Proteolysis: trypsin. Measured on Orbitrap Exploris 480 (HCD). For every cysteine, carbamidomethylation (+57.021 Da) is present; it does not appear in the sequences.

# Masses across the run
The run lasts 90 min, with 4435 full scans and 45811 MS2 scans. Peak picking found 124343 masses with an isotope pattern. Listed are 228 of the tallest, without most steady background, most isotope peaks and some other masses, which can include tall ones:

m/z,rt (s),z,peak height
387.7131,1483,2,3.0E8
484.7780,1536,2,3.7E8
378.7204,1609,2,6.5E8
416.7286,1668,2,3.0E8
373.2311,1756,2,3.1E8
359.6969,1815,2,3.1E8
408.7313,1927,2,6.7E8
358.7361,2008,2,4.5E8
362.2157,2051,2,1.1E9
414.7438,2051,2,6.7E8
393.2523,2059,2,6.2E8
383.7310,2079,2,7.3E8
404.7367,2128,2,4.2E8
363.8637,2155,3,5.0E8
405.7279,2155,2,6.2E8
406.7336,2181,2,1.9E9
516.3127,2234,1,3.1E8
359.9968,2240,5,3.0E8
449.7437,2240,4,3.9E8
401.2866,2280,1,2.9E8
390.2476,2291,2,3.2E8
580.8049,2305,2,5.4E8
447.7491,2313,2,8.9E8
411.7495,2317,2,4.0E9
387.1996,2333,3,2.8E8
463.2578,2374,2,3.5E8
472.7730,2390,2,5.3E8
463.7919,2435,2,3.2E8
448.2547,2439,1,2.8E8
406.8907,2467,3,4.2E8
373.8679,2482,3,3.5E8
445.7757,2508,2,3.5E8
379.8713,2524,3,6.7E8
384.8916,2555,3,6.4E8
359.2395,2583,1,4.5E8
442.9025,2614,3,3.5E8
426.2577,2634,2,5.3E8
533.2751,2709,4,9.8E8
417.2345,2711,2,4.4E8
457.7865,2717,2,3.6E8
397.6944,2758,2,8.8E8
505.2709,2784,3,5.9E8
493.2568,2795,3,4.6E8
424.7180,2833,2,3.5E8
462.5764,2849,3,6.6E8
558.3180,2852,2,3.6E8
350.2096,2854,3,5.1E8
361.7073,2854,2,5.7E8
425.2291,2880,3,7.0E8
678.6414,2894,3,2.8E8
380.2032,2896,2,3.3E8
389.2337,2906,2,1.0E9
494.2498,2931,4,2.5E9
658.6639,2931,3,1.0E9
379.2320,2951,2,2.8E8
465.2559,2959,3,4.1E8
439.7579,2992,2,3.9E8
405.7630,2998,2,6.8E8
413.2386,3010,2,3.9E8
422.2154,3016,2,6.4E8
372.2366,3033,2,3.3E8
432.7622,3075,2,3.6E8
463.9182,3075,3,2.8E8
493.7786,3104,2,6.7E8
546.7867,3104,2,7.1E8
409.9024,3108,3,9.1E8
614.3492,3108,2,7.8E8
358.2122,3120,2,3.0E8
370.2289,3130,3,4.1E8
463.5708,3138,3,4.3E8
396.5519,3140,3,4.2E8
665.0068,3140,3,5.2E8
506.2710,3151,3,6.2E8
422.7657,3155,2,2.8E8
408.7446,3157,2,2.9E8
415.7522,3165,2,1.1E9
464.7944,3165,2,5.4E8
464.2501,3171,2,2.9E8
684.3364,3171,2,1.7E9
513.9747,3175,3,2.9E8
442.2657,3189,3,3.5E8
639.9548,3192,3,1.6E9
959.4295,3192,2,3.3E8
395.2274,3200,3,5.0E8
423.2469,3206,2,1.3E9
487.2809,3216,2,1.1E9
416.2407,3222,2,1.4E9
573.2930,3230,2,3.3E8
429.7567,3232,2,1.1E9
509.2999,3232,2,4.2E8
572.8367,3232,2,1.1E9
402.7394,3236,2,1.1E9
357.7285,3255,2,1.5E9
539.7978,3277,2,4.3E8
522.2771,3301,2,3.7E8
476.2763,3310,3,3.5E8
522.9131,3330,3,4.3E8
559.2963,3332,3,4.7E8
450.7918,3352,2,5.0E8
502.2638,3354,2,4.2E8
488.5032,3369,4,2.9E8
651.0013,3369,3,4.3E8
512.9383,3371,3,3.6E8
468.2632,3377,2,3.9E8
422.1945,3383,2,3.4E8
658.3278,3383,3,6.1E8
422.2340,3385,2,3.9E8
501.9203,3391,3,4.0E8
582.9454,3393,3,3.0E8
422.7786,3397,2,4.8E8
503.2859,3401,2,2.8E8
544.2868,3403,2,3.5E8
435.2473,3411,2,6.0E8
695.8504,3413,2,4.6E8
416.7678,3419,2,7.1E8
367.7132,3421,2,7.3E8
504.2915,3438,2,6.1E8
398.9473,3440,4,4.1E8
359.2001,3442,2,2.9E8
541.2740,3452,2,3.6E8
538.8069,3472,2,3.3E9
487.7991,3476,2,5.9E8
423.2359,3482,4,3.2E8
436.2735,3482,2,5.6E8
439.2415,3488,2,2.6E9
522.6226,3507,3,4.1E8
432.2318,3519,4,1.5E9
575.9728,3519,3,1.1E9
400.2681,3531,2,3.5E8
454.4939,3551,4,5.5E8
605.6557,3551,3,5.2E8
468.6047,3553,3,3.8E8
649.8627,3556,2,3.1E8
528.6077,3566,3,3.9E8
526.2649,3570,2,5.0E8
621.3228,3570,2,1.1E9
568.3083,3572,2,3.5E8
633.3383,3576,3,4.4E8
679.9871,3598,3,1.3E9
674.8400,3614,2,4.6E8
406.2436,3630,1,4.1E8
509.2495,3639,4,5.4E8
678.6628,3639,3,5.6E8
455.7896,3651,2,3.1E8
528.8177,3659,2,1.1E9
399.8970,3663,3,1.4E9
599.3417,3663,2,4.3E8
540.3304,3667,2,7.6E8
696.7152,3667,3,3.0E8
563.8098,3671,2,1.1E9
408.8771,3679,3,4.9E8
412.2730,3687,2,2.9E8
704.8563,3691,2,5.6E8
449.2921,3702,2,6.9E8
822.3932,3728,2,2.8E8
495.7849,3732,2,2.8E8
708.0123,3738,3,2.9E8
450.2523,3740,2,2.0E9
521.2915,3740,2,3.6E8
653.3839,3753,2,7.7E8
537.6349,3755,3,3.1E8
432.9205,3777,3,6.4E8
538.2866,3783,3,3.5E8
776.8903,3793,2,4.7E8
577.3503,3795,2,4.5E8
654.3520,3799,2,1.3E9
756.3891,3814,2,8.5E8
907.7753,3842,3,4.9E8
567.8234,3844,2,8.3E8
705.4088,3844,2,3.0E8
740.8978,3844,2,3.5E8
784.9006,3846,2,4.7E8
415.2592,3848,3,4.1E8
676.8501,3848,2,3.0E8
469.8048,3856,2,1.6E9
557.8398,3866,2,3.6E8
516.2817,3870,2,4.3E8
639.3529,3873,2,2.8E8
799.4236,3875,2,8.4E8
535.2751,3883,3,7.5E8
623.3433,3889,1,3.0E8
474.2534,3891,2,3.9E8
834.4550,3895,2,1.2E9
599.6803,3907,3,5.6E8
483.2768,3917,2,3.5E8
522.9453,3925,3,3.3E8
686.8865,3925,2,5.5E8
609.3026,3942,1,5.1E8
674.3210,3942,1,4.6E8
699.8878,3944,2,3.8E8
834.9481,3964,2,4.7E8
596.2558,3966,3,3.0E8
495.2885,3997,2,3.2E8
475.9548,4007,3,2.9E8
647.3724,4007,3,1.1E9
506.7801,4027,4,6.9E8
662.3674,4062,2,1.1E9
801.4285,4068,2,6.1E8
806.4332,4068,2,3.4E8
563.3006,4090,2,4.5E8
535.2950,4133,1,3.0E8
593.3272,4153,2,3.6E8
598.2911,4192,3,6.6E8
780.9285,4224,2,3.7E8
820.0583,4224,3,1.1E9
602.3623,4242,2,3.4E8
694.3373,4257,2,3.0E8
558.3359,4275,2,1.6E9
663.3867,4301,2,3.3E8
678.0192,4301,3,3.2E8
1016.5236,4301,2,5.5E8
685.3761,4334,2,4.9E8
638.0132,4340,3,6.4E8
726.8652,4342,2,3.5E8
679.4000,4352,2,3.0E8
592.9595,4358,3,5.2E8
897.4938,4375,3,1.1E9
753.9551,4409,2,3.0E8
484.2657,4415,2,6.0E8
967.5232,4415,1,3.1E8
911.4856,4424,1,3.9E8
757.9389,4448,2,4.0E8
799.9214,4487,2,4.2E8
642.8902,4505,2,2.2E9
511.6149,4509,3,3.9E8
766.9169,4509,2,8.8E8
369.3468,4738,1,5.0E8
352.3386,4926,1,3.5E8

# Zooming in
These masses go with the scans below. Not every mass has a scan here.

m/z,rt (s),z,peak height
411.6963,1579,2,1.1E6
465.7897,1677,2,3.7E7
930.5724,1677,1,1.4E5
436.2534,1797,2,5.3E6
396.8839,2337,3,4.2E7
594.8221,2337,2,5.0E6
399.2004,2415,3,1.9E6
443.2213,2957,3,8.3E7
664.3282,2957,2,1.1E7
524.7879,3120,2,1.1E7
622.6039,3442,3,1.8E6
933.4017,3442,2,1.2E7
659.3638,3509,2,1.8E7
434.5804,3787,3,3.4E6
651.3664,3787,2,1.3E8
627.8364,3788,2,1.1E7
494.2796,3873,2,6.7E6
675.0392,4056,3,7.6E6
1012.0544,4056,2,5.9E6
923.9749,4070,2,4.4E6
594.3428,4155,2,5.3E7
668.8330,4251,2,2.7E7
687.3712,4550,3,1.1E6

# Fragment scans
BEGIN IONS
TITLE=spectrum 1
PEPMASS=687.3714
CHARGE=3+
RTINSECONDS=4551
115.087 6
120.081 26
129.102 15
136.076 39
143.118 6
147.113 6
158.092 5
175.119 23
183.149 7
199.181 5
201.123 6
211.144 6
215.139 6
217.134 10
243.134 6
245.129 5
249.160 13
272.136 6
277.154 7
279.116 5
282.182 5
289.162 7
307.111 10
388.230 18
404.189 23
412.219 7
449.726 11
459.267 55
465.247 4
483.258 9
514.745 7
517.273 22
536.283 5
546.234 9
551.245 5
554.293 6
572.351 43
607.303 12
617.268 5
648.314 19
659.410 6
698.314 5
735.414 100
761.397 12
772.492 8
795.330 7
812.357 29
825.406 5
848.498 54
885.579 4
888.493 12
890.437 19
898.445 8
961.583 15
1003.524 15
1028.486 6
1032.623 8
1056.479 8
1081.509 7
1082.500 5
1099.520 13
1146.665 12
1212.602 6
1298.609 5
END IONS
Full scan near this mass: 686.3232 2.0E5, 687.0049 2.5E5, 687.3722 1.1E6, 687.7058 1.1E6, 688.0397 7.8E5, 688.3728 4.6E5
Ions assigned:
Imm-Y	136.076
y1-NH3	158.092
y1	175.119
PL-CO internal	183.149
PL internal	211.144
IY-CO internal	249.160
y2-NH3	272.136
IY internal	277.154
PLA internal	282.182
y2	289.162
y3	388.230
b5	412.219
y4	459.267
b6-H2O	465.247
b6	483.258
b7-H2O	536.283
b7	554.293
y5	572.351
y6	735.414
y7	848.498
y8	961.583
b11	1028.486
y9	1032.623
b12-H2O	1081.509
b12-NH3	1082.500
b12	1099.520
y10	1146.665
b13	1212.602
Proposed peptide: GGSPLAATCVNALIYLAVNR, very high

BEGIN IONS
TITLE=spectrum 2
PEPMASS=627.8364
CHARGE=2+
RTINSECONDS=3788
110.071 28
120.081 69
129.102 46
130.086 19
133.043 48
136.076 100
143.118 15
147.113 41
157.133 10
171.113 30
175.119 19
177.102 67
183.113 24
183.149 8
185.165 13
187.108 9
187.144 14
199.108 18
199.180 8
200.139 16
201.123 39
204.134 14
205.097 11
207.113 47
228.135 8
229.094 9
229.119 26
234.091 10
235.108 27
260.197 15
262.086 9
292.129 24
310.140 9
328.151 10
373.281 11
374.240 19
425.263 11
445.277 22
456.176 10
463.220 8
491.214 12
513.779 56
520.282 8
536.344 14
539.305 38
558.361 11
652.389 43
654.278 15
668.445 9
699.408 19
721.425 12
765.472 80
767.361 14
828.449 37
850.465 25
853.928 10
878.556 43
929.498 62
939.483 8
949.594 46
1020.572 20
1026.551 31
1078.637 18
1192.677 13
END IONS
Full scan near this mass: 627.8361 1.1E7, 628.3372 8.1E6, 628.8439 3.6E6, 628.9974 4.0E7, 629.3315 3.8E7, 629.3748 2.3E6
Ions assigned:
y1-H2O	129.102
y1-NH3	130.086
Imm-Y	136.076
y1	147.113
a2	201.123
b2	229.119
y2	260.197
PTE-H2O internal	310.140
PTE internal	328.151
y3	373.281
EYY internal	456.176
PTEY internal	491.214
y8++	513.779
y4	536.344
PTEYY internal	654.278
y5	699.408
PTEYYL internal	767.361
y6	828.449
y7	929.498
y8	1026.551
Proposed peptide: LDPTEYYLLK, very high

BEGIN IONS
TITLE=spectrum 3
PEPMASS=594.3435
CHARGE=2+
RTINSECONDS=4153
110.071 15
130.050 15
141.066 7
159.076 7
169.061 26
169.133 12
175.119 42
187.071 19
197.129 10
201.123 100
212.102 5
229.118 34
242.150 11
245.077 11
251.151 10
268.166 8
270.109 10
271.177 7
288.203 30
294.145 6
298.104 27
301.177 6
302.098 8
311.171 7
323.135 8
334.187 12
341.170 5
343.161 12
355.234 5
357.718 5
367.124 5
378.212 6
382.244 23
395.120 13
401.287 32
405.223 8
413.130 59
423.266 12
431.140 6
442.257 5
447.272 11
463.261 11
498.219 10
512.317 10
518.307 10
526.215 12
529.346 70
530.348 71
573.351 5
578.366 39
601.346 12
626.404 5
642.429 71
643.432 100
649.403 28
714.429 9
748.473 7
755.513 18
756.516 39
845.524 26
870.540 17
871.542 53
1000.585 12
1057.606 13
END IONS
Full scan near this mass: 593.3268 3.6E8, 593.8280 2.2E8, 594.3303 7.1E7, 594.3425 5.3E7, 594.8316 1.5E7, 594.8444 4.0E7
Ions assigned:
Imm-H	110.071
a2	201.123
b2	229.118
PVA internal	268.166
NPV internal	311.171
PVH internal	334.187
b3	343.161
y3	382.244
APVH internal	405.223
y8++	423.266
PVHI internal	447.272
y5	578.366
PVAPVH internal	601.346
y6	649.403
y7	748.473
y8	845.524
Proposed peptide: DINPVAPVHIL, low; DINPVAPVHLL, low

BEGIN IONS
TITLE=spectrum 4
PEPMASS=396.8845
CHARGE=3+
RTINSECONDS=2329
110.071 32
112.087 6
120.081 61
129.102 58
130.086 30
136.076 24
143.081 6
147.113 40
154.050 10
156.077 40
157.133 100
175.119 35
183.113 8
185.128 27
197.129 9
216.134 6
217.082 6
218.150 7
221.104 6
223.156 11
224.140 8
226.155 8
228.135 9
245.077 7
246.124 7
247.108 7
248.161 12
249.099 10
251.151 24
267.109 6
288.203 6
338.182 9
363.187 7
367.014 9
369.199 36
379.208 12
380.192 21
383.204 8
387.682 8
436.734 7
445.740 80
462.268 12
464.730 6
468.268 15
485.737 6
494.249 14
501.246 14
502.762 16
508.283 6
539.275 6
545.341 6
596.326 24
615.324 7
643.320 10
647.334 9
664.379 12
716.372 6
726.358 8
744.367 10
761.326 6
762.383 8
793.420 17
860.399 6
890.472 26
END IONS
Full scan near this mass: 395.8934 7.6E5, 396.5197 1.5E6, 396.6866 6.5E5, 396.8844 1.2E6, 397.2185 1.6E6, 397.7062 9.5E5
Ions assigned:
Imm-R-NH3	112.087
y1-H2O	129.102
y1-NH3	130.086
Imm-Y	136.076
y1	147.113
a2	157.133
b2	185.128
y2	248.161
PER internal	383.204
y7-H2O++	436.734
y7++	445.740
y8-NH3++	494.249
y8++	502.762
PERPY internal	643.320
y5	664.379
PERPYT internal	744.367
y6	793.420
y7	890.472
Proposed peptide: ALNPERPYTK, very high

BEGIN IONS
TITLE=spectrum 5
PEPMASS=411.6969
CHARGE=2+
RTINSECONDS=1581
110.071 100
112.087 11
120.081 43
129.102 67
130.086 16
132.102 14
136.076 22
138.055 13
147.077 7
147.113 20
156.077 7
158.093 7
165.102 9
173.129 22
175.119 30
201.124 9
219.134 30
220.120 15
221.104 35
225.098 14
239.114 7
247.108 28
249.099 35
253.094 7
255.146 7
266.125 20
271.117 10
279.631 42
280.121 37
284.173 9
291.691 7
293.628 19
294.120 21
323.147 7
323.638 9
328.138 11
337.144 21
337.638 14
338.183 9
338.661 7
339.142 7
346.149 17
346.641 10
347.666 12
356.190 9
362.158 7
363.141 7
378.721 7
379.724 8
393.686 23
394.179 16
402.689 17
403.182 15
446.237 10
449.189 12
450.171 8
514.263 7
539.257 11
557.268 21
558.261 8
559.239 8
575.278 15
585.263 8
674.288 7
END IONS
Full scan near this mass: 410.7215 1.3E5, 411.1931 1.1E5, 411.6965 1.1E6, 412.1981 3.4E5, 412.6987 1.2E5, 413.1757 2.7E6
Ions assigned:
Imm-H	110.071
y1	132.102
y2-H2O	201.124
y2	219.134
b4-H2O++	225.098
b2-NH3	249.099
b2	266.125
b5-H2O++	293.628
b5-NH3++	294.120
b6-H2O++	337.144
b6-NH3++	337.638
y3-H2O	338.183
y6-H2O++	338.661
HNS internal	339.142
b6++	346.149
y6++	347.666
y3	356.190
b3-H2O	362.158
b3-NH3	363.141
prec-H2O++	402.689
prec-NH3++	403.182
b4-H2O	449.189
b4-NH3	450.171
y5-H2O	539.257
y5	557.268
Proposed peptide: QHNSHSI, very high

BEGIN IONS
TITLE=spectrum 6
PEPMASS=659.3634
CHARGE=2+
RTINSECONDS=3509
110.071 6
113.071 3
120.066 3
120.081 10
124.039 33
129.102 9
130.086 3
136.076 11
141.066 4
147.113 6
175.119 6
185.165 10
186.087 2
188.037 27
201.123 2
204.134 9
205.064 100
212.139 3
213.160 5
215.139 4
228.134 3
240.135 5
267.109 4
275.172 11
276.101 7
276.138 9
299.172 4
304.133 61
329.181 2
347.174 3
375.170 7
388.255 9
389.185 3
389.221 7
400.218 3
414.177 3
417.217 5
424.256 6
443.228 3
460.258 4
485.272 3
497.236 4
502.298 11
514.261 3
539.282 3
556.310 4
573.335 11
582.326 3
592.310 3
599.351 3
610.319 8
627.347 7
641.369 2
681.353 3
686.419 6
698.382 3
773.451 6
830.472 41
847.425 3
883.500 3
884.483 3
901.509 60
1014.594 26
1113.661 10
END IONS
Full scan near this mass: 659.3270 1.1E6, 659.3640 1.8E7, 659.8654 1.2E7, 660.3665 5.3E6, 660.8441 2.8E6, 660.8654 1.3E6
Ions assigned:
y1-H2O	129.102
y1-NH3	130.086
b2-CH4SO	141.066
y1	147.113
VI-CO internal	185.165
AN internal	186.087
SL internal	201.123
y2	204.134
b2	205.064
VI internal	213.160
NL internal	228.134
b3-CH4SO	240.135
y3	275.172
a3	276.138
LAN internal	299.172
b3	304.133
IAGS internal	329.181
y4	388.255
a4	389.221
b4	417.217
b5-CH4SO	424.256
y5-NH3	485.272
y5	502.298
y6-NH3	556.310
y6	573.335
y7	686.419
y8	773.451
y9	830.472
y10-H2O	883.500
y10-NH3	884.483
y10	901.509
y11	1014.594
y12	1113.661
Proposed peptide: GM(ox)VIAGSLANLAGK, very high

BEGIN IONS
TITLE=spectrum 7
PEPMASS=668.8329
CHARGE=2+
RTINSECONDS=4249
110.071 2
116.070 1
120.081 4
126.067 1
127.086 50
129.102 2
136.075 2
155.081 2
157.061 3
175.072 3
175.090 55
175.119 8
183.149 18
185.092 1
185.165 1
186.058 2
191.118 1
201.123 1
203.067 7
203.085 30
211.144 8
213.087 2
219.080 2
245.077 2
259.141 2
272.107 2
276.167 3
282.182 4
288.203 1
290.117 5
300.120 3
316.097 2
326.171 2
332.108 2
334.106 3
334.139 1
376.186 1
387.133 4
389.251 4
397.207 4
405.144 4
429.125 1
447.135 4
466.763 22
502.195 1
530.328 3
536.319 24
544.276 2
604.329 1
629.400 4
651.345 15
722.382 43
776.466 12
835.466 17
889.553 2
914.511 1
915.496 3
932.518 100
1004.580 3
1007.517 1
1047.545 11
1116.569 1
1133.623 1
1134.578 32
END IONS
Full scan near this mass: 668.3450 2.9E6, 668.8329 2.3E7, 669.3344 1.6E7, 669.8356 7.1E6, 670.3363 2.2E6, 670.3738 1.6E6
Ions assigned:
Imm-F	120.081
SD-CO internal	175.072
a2	175.090
y1	175.119
PI-CO internal	183.149
DP-CO internal	185.092
SD internal	203.067
b2	203.085
PI internal	211.144
DP internal	213.087
MS internal	219.080
y2-NH3	259.141
b3-H2O	272.107
y2	276.167
PIA internal	282.182
b3	290.117
SDP internal	300.120
MSD-H2O internal	316.097
DPI internal	326.171
MSD internal	334.106
ADF internal	334.139
DFL internal	376.186
b4-H2O	387.133
y3	389.251
DPIA internal	397.207
b4	405.144
y8++	466.763
b5	502.195
y4	536.319
PIADF internal	544.276
y5	651.345
y6	722.382
y7	835.466
y8-H2O	914.511
y8-NH3	915.496
y8	932.518
y9	1047.545
y10-H2O	1116.569
y10	1134.578
Proposed peptide: AMSDPIADFLTR, very high

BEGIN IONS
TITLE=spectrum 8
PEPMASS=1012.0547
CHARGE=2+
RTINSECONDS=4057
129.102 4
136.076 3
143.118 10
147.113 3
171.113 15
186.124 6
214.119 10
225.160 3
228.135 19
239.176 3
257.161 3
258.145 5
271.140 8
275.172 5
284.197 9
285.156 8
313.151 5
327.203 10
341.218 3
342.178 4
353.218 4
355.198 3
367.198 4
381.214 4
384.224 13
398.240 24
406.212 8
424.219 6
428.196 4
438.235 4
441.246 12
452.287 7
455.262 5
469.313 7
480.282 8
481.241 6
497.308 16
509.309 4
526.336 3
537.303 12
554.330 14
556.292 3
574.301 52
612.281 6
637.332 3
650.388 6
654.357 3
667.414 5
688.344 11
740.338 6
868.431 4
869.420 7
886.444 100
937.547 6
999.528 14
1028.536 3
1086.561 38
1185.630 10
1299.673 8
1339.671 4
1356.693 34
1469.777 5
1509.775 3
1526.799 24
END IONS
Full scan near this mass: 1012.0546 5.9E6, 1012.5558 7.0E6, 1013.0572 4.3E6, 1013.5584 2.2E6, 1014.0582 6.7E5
Ions assigned:
y1-H2O	129.102
a2	143.118
y1	147.113
b2	171.113
NV-CO internal	186.124
NV internal	214.119
IN internal	228.135
y2-H2O	257.161
y2-NH3	258.145
NVG internal	271.140
y2	275.172
b3	284.197
IGN internal	285.156
PTN internal	313.151
VIN internal	327.203
GIGN internal	342.178
b4-NH3	381.214
INVG internal	384.224
b4	398.240
y3	406.212
PAMQ internal	428.196
a5	469.313
b5-NH3	480.282
PTNPA internal	481.241
b5	497.308
a6	526.336
b6-NH3	537.303
b6	554.330
y5	574.301
PTNPAM internal	612.281
b7-NH3	650.388
b7	667.414
y6	688.344
y8-H2O	868.431
y8-NH3	869.420
y8	886.444
b10	937.547
y9	999.528
y10	1086.561
y11	1185.630
y12	1299.673
y13-NH3	1339.671
y13	1356.693
y14	1469.777
y15-NH3	1509.775
y15	1526.799
Proposed peptide: AVINVGIGNVSLPTNPAMQK, very high

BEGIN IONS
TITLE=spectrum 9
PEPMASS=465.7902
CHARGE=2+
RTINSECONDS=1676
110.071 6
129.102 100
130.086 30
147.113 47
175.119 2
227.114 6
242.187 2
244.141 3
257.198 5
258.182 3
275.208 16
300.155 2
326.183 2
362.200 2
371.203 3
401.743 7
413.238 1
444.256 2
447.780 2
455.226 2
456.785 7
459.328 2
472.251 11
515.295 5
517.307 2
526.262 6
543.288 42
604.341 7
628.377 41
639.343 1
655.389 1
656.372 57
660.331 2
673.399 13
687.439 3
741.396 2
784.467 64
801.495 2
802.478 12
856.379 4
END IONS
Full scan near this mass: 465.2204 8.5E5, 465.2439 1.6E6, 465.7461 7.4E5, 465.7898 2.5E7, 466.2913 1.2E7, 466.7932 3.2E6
Ions assigned:
y1-H2O	129.102
y1-NH3	130.086
y1	147.113
b2-NH3	227.114
IK internal	242.187
b2	244.141
y2-H2O	257.198
y2-NH3	258.182
y2	275.208
VEA internal	300.155
b3-NH3	326.183
VEAI internal	413.238
a4	444.256
b4-NH3	455.226
prec-H2O++	456.785
y4	459.328
b4	472.251
a5	515.295
b5-NH3	526.262
b5	543.288
a6	628.377
b6-NH3	639.343
b6	656.372
y6	687.439
b7	784.467
Proposed peptide: SRVEAIKK, very high

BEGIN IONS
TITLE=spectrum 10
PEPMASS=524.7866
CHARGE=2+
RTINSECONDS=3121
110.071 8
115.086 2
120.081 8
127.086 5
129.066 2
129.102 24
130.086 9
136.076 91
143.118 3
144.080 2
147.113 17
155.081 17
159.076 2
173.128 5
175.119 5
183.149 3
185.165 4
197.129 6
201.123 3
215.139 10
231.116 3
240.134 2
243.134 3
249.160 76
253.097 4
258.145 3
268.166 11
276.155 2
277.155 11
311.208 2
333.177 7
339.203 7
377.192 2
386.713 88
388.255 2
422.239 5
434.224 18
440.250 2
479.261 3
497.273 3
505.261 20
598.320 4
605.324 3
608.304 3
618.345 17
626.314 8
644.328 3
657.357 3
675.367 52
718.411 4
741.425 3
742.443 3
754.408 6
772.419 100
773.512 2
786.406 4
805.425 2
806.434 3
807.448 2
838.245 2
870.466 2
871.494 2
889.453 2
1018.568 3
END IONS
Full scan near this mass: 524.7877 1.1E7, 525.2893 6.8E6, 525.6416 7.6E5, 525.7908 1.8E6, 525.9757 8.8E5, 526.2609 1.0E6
Ions assigned:
PG-CO internal	127.086
y1-H2O	129.102
y1-NH3	130.086
Imm-Y	136.076
y1	147.113
PG internal	155.081
TG internal	159.076
a2	249.160
y2-H2O	258.145
LPG internal	268.166
y2	276.155
b2	277.155
y3	333.177
PGLA internal	339.203
y8++	386.713
y4	434.224
PGLAT internal	440.250
PGLATG internal	497.273
y5	505.261
y6	618.345
y7-H2O	657.357
y7	675.367
y8-H2O	754.408
y8	772.419
Proposed peptide: YLPGLATGEK, very high

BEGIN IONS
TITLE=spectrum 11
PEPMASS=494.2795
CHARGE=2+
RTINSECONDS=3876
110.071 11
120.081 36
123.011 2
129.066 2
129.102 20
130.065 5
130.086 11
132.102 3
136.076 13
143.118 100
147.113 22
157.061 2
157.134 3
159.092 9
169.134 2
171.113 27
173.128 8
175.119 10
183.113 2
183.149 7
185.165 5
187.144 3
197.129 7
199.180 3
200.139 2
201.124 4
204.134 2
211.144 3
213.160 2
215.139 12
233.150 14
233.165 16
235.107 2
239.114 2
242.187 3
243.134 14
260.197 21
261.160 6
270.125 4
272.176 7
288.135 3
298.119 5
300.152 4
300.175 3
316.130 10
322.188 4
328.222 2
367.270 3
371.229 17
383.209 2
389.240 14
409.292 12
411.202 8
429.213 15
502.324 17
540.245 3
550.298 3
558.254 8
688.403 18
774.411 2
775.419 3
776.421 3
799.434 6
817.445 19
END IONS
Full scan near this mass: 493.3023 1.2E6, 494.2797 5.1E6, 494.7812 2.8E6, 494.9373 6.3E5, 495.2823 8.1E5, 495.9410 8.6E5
Ions assigned:
y1-H2O	129.102
y1-NH3	130.086
a2	143.118
y1	147.113
Imm-W	159.092
b2	171.113
LE-CO internal	215.139
y2-H2O	242.187
LE internal	243.134
y2	260.197
EW-CO internal	288.135
EW-H2O internal	298.119
b3	300.152
EW internal	316.130
y3-H2O	371.229
y3	389.240
LEW-H2O internal	411.202
LEW internal	429.213
y4	502.324
EWIE internal	558.254
y5	688.403
y6-H2O	799.434
y6	817.445
Proposed peptide: GLEWIEIK, very high

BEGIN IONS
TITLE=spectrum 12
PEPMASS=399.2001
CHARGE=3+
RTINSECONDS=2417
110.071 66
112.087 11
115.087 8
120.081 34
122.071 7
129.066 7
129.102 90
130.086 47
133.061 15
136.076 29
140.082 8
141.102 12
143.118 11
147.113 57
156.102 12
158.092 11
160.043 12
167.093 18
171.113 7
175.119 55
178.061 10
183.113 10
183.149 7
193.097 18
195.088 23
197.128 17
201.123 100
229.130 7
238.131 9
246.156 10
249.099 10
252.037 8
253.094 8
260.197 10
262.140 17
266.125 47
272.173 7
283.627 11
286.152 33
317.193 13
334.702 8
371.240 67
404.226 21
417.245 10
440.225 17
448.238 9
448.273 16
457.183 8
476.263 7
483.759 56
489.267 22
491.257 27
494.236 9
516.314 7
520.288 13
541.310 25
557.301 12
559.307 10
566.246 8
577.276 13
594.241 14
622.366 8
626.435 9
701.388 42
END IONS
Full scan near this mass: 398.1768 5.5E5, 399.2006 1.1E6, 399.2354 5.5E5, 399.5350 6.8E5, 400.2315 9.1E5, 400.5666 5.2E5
Ions assigned:
Imm-H	110.071
Imm-F	120.081
y1-H2O	129.102
y1-NH3	130.086
y1	147.113
a2	167.093
b2	195.088
y2	262.140
b4	457.183
y5	489.267
a5	566.246
b5	594.241
Proposed peptide: GHFDHIGAVDK, very high

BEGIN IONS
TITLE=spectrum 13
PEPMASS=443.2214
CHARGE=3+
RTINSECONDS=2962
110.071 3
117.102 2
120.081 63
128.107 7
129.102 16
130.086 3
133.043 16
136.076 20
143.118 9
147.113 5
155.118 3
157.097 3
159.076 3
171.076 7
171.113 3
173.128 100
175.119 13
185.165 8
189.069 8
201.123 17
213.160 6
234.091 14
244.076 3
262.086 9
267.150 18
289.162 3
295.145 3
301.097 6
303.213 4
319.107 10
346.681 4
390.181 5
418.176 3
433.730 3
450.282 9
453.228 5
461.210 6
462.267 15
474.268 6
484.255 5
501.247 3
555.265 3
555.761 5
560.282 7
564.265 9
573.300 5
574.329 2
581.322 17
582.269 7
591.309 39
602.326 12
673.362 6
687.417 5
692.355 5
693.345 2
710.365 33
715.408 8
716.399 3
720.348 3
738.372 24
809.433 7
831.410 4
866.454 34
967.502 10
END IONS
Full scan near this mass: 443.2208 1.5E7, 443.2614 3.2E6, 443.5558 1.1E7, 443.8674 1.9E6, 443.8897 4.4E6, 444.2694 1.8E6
Ions assigned:
Imm-F	120.081
y1-H2O	129.102
y1-NH3	130.086
Imm-C(cam)	133.043
y1	147.113
GV internal	157.097
TG internal	159.076
a2	173.128
b2	201.123
CT-CO internal	234.091
CT-H2O internal	244.076
CT internal	262.086
CTG-H2O internal	301.097
y2	303.213
CTG internal	319.107
y5-H2O++	346.681
VCTG internal	418.176
y7++	433.730
y3	450.282
y8++	484.255
y9-H2O++	555.265
y9-NH3++	555.761
y9++	564.265
y4	581.322
b10-H2O++	582.269
y5-H2O	692.355
y5-NH3	693.345
y5	710.365
y6	809.433
y7	866.454
y8	967.502
Proposed peptide: TVCTGVEMFRK, very high

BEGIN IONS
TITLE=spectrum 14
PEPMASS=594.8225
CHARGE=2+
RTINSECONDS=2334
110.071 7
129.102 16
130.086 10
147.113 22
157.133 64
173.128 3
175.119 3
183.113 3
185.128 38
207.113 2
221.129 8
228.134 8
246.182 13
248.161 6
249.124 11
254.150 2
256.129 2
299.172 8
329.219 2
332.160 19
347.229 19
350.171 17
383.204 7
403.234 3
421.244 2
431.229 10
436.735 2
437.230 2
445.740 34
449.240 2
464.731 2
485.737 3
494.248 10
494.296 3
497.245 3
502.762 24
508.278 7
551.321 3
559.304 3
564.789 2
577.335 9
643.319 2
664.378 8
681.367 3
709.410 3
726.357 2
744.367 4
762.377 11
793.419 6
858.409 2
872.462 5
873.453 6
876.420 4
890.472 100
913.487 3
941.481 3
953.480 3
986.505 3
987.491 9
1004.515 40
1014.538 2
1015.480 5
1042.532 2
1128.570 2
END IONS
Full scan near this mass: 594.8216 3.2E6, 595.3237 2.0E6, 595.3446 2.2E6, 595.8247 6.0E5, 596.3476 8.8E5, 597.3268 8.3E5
The same neutral mass as scan 4, in a different charge state and at about the same time. Recurring here: that scan's b2, y1, y2, y5, y6, y7, y7++ and y8++.
Ions assigned:
y1-H2O	129.102
y1-NH3	130.086
y1	147.113
a2	157.133
b2	185.128
LN internal	228.134
y2	248.161
b3	299.172
PER internal	383.204
y7-H2O++	436.735
y7-NH3++	437.230
y7++	445.740
y8-NH3++	494.248
NPER internal	497.245
y8++	502.762
y4	508.278
y9++	559.304
PERPY internal	643.319
y5	664.378
b6	681.367
PERPYT internal	744.367
y6	793.419
y7-H2O	872.462
y7-NH3	873.453
y7	890.472
a8	913.487
b8	941.481
y8-H2O	986.505
y8-NH3	987.491
y8	1004.515
a9	1014.538
b9	1042.532
Proposed peptide: ALNPERPYTK, very high

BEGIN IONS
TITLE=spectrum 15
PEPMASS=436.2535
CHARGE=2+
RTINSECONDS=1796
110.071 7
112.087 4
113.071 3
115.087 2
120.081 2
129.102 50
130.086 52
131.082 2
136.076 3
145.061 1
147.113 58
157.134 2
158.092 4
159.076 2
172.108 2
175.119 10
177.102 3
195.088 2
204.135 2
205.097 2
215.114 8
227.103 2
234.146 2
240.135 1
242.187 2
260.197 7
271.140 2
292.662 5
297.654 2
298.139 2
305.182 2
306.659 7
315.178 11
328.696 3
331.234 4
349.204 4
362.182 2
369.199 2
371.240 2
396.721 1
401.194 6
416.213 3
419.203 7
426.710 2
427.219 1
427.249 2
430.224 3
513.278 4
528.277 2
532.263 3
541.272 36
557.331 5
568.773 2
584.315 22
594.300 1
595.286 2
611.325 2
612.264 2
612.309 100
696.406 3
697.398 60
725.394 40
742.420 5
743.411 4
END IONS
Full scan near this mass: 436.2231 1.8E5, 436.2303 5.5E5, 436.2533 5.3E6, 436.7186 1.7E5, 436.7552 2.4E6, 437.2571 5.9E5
Ions assigned:
Imm-R-NH3	112.087
y1-H2O	129.102
y1-NH3	130.086
a2	131.082
y1	147.113
b2	159.076
PE internal	227.103
y2-H2O	242.187
y2	260.197
b5++	271.140
b6-H2O++	297.654
PEA internal	298.139
b6++	306.659
b3	315.178
y3	331.234
prec-H2O++	427.249
a5	513.278
b5	541.272
y5	557.331
a6	584.315
b6-H2O	594.300
b6-NH3	595.286
b6	612.309
y6-NH3	696.406
a7	697.398
b7	725.394
Proposed peptide: GTRPEAIK, very high

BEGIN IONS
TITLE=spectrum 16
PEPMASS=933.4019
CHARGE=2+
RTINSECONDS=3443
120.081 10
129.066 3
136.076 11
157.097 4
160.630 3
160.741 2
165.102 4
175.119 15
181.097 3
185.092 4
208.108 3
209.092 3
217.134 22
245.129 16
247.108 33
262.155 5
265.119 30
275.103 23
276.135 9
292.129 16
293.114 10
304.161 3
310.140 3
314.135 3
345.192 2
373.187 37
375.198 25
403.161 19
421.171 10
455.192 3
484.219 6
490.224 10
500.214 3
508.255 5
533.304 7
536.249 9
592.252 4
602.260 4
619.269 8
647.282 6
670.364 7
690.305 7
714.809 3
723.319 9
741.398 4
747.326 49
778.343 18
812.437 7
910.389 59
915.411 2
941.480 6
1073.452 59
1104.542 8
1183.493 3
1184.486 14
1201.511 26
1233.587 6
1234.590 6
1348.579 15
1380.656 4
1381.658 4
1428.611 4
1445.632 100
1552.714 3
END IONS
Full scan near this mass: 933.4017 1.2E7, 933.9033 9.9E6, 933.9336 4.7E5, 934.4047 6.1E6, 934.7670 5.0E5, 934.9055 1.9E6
Ions assigned:
Imm-F	120.081
GA internal	129.066
Imm-Y	136.076
y1	175.119
PF-CO internal	217.134
PF internal	245.129
a2	265.119
b2-H2O	275.103
FQ internal	276.135
YQ internal	292.129
b2	293.114
y2	304.161
QPF internal	373.187
y3	375.198
b3-H2O	403.161
b3	421.171
QYY internal	455.192
y4	490.224
b4-H2O	500.214
YQPF internal	536.249
y10-H2O++	592.252
FQYY internal	602.260
y5	619.269
b5-H2O	647.282
y6	690.305
y12-NH3++	714.809
y12++	723.319
y7	747.326
y13-H2O++	778.343
y8	910.389
y9	1073.452
y10-H2O	1183.493
y10-NH3	1184.486
y10	1201.511
y11	1348.579
y12-NH3	1428.611
y12	1445.632
Proposed peptide: EYQPFQYYGAEDAER, very high

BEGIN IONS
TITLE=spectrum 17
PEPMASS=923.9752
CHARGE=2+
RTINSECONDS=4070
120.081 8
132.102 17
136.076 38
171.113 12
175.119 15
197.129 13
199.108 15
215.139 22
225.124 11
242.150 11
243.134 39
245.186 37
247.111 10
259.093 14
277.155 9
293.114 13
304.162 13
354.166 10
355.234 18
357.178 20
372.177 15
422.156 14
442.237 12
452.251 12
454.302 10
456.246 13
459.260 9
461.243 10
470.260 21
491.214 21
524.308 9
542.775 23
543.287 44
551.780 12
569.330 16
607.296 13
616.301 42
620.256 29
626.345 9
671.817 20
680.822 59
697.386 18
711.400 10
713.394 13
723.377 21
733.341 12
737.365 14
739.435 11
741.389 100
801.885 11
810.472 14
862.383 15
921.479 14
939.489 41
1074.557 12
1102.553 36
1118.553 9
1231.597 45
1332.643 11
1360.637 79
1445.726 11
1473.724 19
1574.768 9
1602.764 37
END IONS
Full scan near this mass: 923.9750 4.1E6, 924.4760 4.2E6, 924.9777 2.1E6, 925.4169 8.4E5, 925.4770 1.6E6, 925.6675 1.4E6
Ions assigned:
y1	132.102
Imm-Y	136.076
TP-CO internal	171.113
TP internal	199.108
EL-CO internal	215.139
EL-H2O internal	225.124
EL internal	243.134
y2	245.186
EE internal	259.093
YE internal	293.114
EEL-H2O internal	354.166
EEL internal	372.177
YEE internal	422.156
b4	442.237
b9-H2O++	461.243
PTYE internal	491.214
b10-H2O++	542.775
b5	543.287
b10++	551.780
b11-H2O++	607.296
b11++	616.301
PTYEE internal	620.256
b12-H2O++	671.817
b12++	680.822
a7	713.394
b7-H2O	723.377
PTYEEL internal	733.341
b13++	737.365
b7	741.389
b14++	801.885
b9-H2O	921.479
b9	939.489
a10	1074.557
b10	1102.553
b11	1231.597
a12	1332.643
b12	1360.637
a13	1445.726
b13	1473.724
a14	1574.768
b14	1602.764
Proposed peptide: VRGETPTPTYEELELL, very high

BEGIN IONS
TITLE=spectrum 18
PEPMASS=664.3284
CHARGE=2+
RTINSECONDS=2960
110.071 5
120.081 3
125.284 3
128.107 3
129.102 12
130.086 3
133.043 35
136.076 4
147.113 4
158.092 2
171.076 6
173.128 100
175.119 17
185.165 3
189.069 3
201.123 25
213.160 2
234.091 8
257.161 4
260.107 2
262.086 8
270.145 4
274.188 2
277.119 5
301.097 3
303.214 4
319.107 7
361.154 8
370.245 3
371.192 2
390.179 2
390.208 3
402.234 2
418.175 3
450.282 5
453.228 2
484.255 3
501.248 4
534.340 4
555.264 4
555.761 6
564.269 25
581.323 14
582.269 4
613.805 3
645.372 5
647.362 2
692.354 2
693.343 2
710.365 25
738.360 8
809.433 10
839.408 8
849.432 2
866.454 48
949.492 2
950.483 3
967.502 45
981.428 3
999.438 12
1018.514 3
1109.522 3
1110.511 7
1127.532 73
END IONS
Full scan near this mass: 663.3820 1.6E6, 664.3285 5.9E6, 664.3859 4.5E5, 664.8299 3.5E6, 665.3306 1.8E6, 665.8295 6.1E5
Same neutral mass as scan 13, at another charge and at about the same time. Shared peaks include that scan's y3, y4, y5, y6, y7, y8, y8++ and y9++.
Ions assigned:
Imm-F	120.081
y1-H2O	129.102
y1-NH3	130.086
Imm-C(cam)	133.043
y1	147.113
a2	173.128
b2	201.123
CT-CO internal	234.091
VC internal	260.107
CT internal	262.086
CTG-H2O internal	301.097
y2	303.214
CTG internal	319.107
b3	361.154
VCTG internal	418.175
y3	450.282
y8++	484.255
y9-H2O++	555.264
y9-NH3++	555.761
y9++	564.269
y4	581.323
b10-H2O++	582.269
y10++	613.805
y5-H2O	692.354
y5-NH3	693.343
y5	710.365
y6	809.433
y7-NH3	849.432
y7	866.454
y8-H2O	949.492
y8-NH3	950.483
y8	967.502
y9-H2O	1109.522
y9-NH3	1110.511
y9	1127.532
Proposed peptide: TVCTGVEMFRK, very high

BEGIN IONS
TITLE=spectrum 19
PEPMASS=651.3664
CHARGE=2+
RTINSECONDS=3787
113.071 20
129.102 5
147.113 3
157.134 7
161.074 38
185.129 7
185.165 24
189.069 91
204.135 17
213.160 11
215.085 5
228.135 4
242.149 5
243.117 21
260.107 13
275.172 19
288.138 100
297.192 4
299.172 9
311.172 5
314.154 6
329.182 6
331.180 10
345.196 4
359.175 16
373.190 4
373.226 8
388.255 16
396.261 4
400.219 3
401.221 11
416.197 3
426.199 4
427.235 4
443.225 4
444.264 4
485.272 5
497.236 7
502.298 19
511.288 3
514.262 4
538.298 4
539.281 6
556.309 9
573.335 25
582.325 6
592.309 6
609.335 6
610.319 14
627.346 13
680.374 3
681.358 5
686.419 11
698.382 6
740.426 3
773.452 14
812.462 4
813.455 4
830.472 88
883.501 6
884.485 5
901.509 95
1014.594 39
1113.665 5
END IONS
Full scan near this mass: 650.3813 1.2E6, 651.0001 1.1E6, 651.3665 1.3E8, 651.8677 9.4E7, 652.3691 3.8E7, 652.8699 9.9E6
Against scan 6, this peptide measures about 15.99 Da lighter. Recurring here: that scan's y5, y6, y7, y8, y9, y10, y11 and y12. Shifted by that mass: that scan's b2 to 189.069, b3 to 288.138, b4 to 401.221.
Ions assigned:
y1-H2O	129.102
y1	147.113
IA-CO internal	157.134
a2	161.074
IA internal	185.129
VI-CO internal	185.165
b2	189.069
y2	204.135
VI internal	213.160
NL internal	228.135
IAG internal	242.149
y3	275.172
b3	288.138
LAN internal	299.172
IAGS internal	329.182
a4	373.226
y4	388.255
b4	401.221
y5-NH3	485.272
y5	502.298
y6-NH3	556.309
y6	573.335
y7	686.419
y8	773.452
y9-H2O	812.462
y9	830.472
y10-H2O	883.501
y10-NH3	884.485
y10	901.509
y11	1014.594
y12	1113.665
Proposed peptide: GMVIAGSLANLAGK, very high

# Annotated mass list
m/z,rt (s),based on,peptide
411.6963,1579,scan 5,QHNSHSI
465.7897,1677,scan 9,SRVEAIKK
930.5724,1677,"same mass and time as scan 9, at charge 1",SRVEAIKK
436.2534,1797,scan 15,GTRPEAIK
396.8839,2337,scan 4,ALNPERPYTK
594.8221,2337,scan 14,ALNPERPYTK
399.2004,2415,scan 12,GHFDHIGAVDK
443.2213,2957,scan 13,TVCTGVEMFRK
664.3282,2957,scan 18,TVCTGVEMFRK
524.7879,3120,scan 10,YLPGLATGEK
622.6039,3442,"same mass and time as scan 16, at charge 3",EYQPFQYYGAEDAER
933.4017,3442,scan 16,EYQPFQYYGAEDAER
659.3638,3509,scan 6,GM(ox)VIAGSLANLAGK
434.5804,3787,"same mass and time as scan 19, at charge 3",GMVIAGSLANLAGK
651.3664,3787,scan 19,GMVIAGSLANLAGK
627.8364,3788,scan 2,LDPTEYYLLK
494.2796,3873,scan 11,GLEWIEIK
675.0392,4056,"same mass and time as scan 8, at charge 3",AVINVGIGNVSLPTNPAMQK
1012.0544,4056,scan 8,AVINVGIGNVSLPTNPAMQK
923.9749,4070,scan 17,VRGETPTPTYEELELL
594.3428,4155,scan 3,DINPVAPVHIL (I or L uncertain)
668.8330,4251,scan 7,AMSDPIADFLTR
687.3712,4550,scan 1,GGSPLAATCVNALIYLAVNR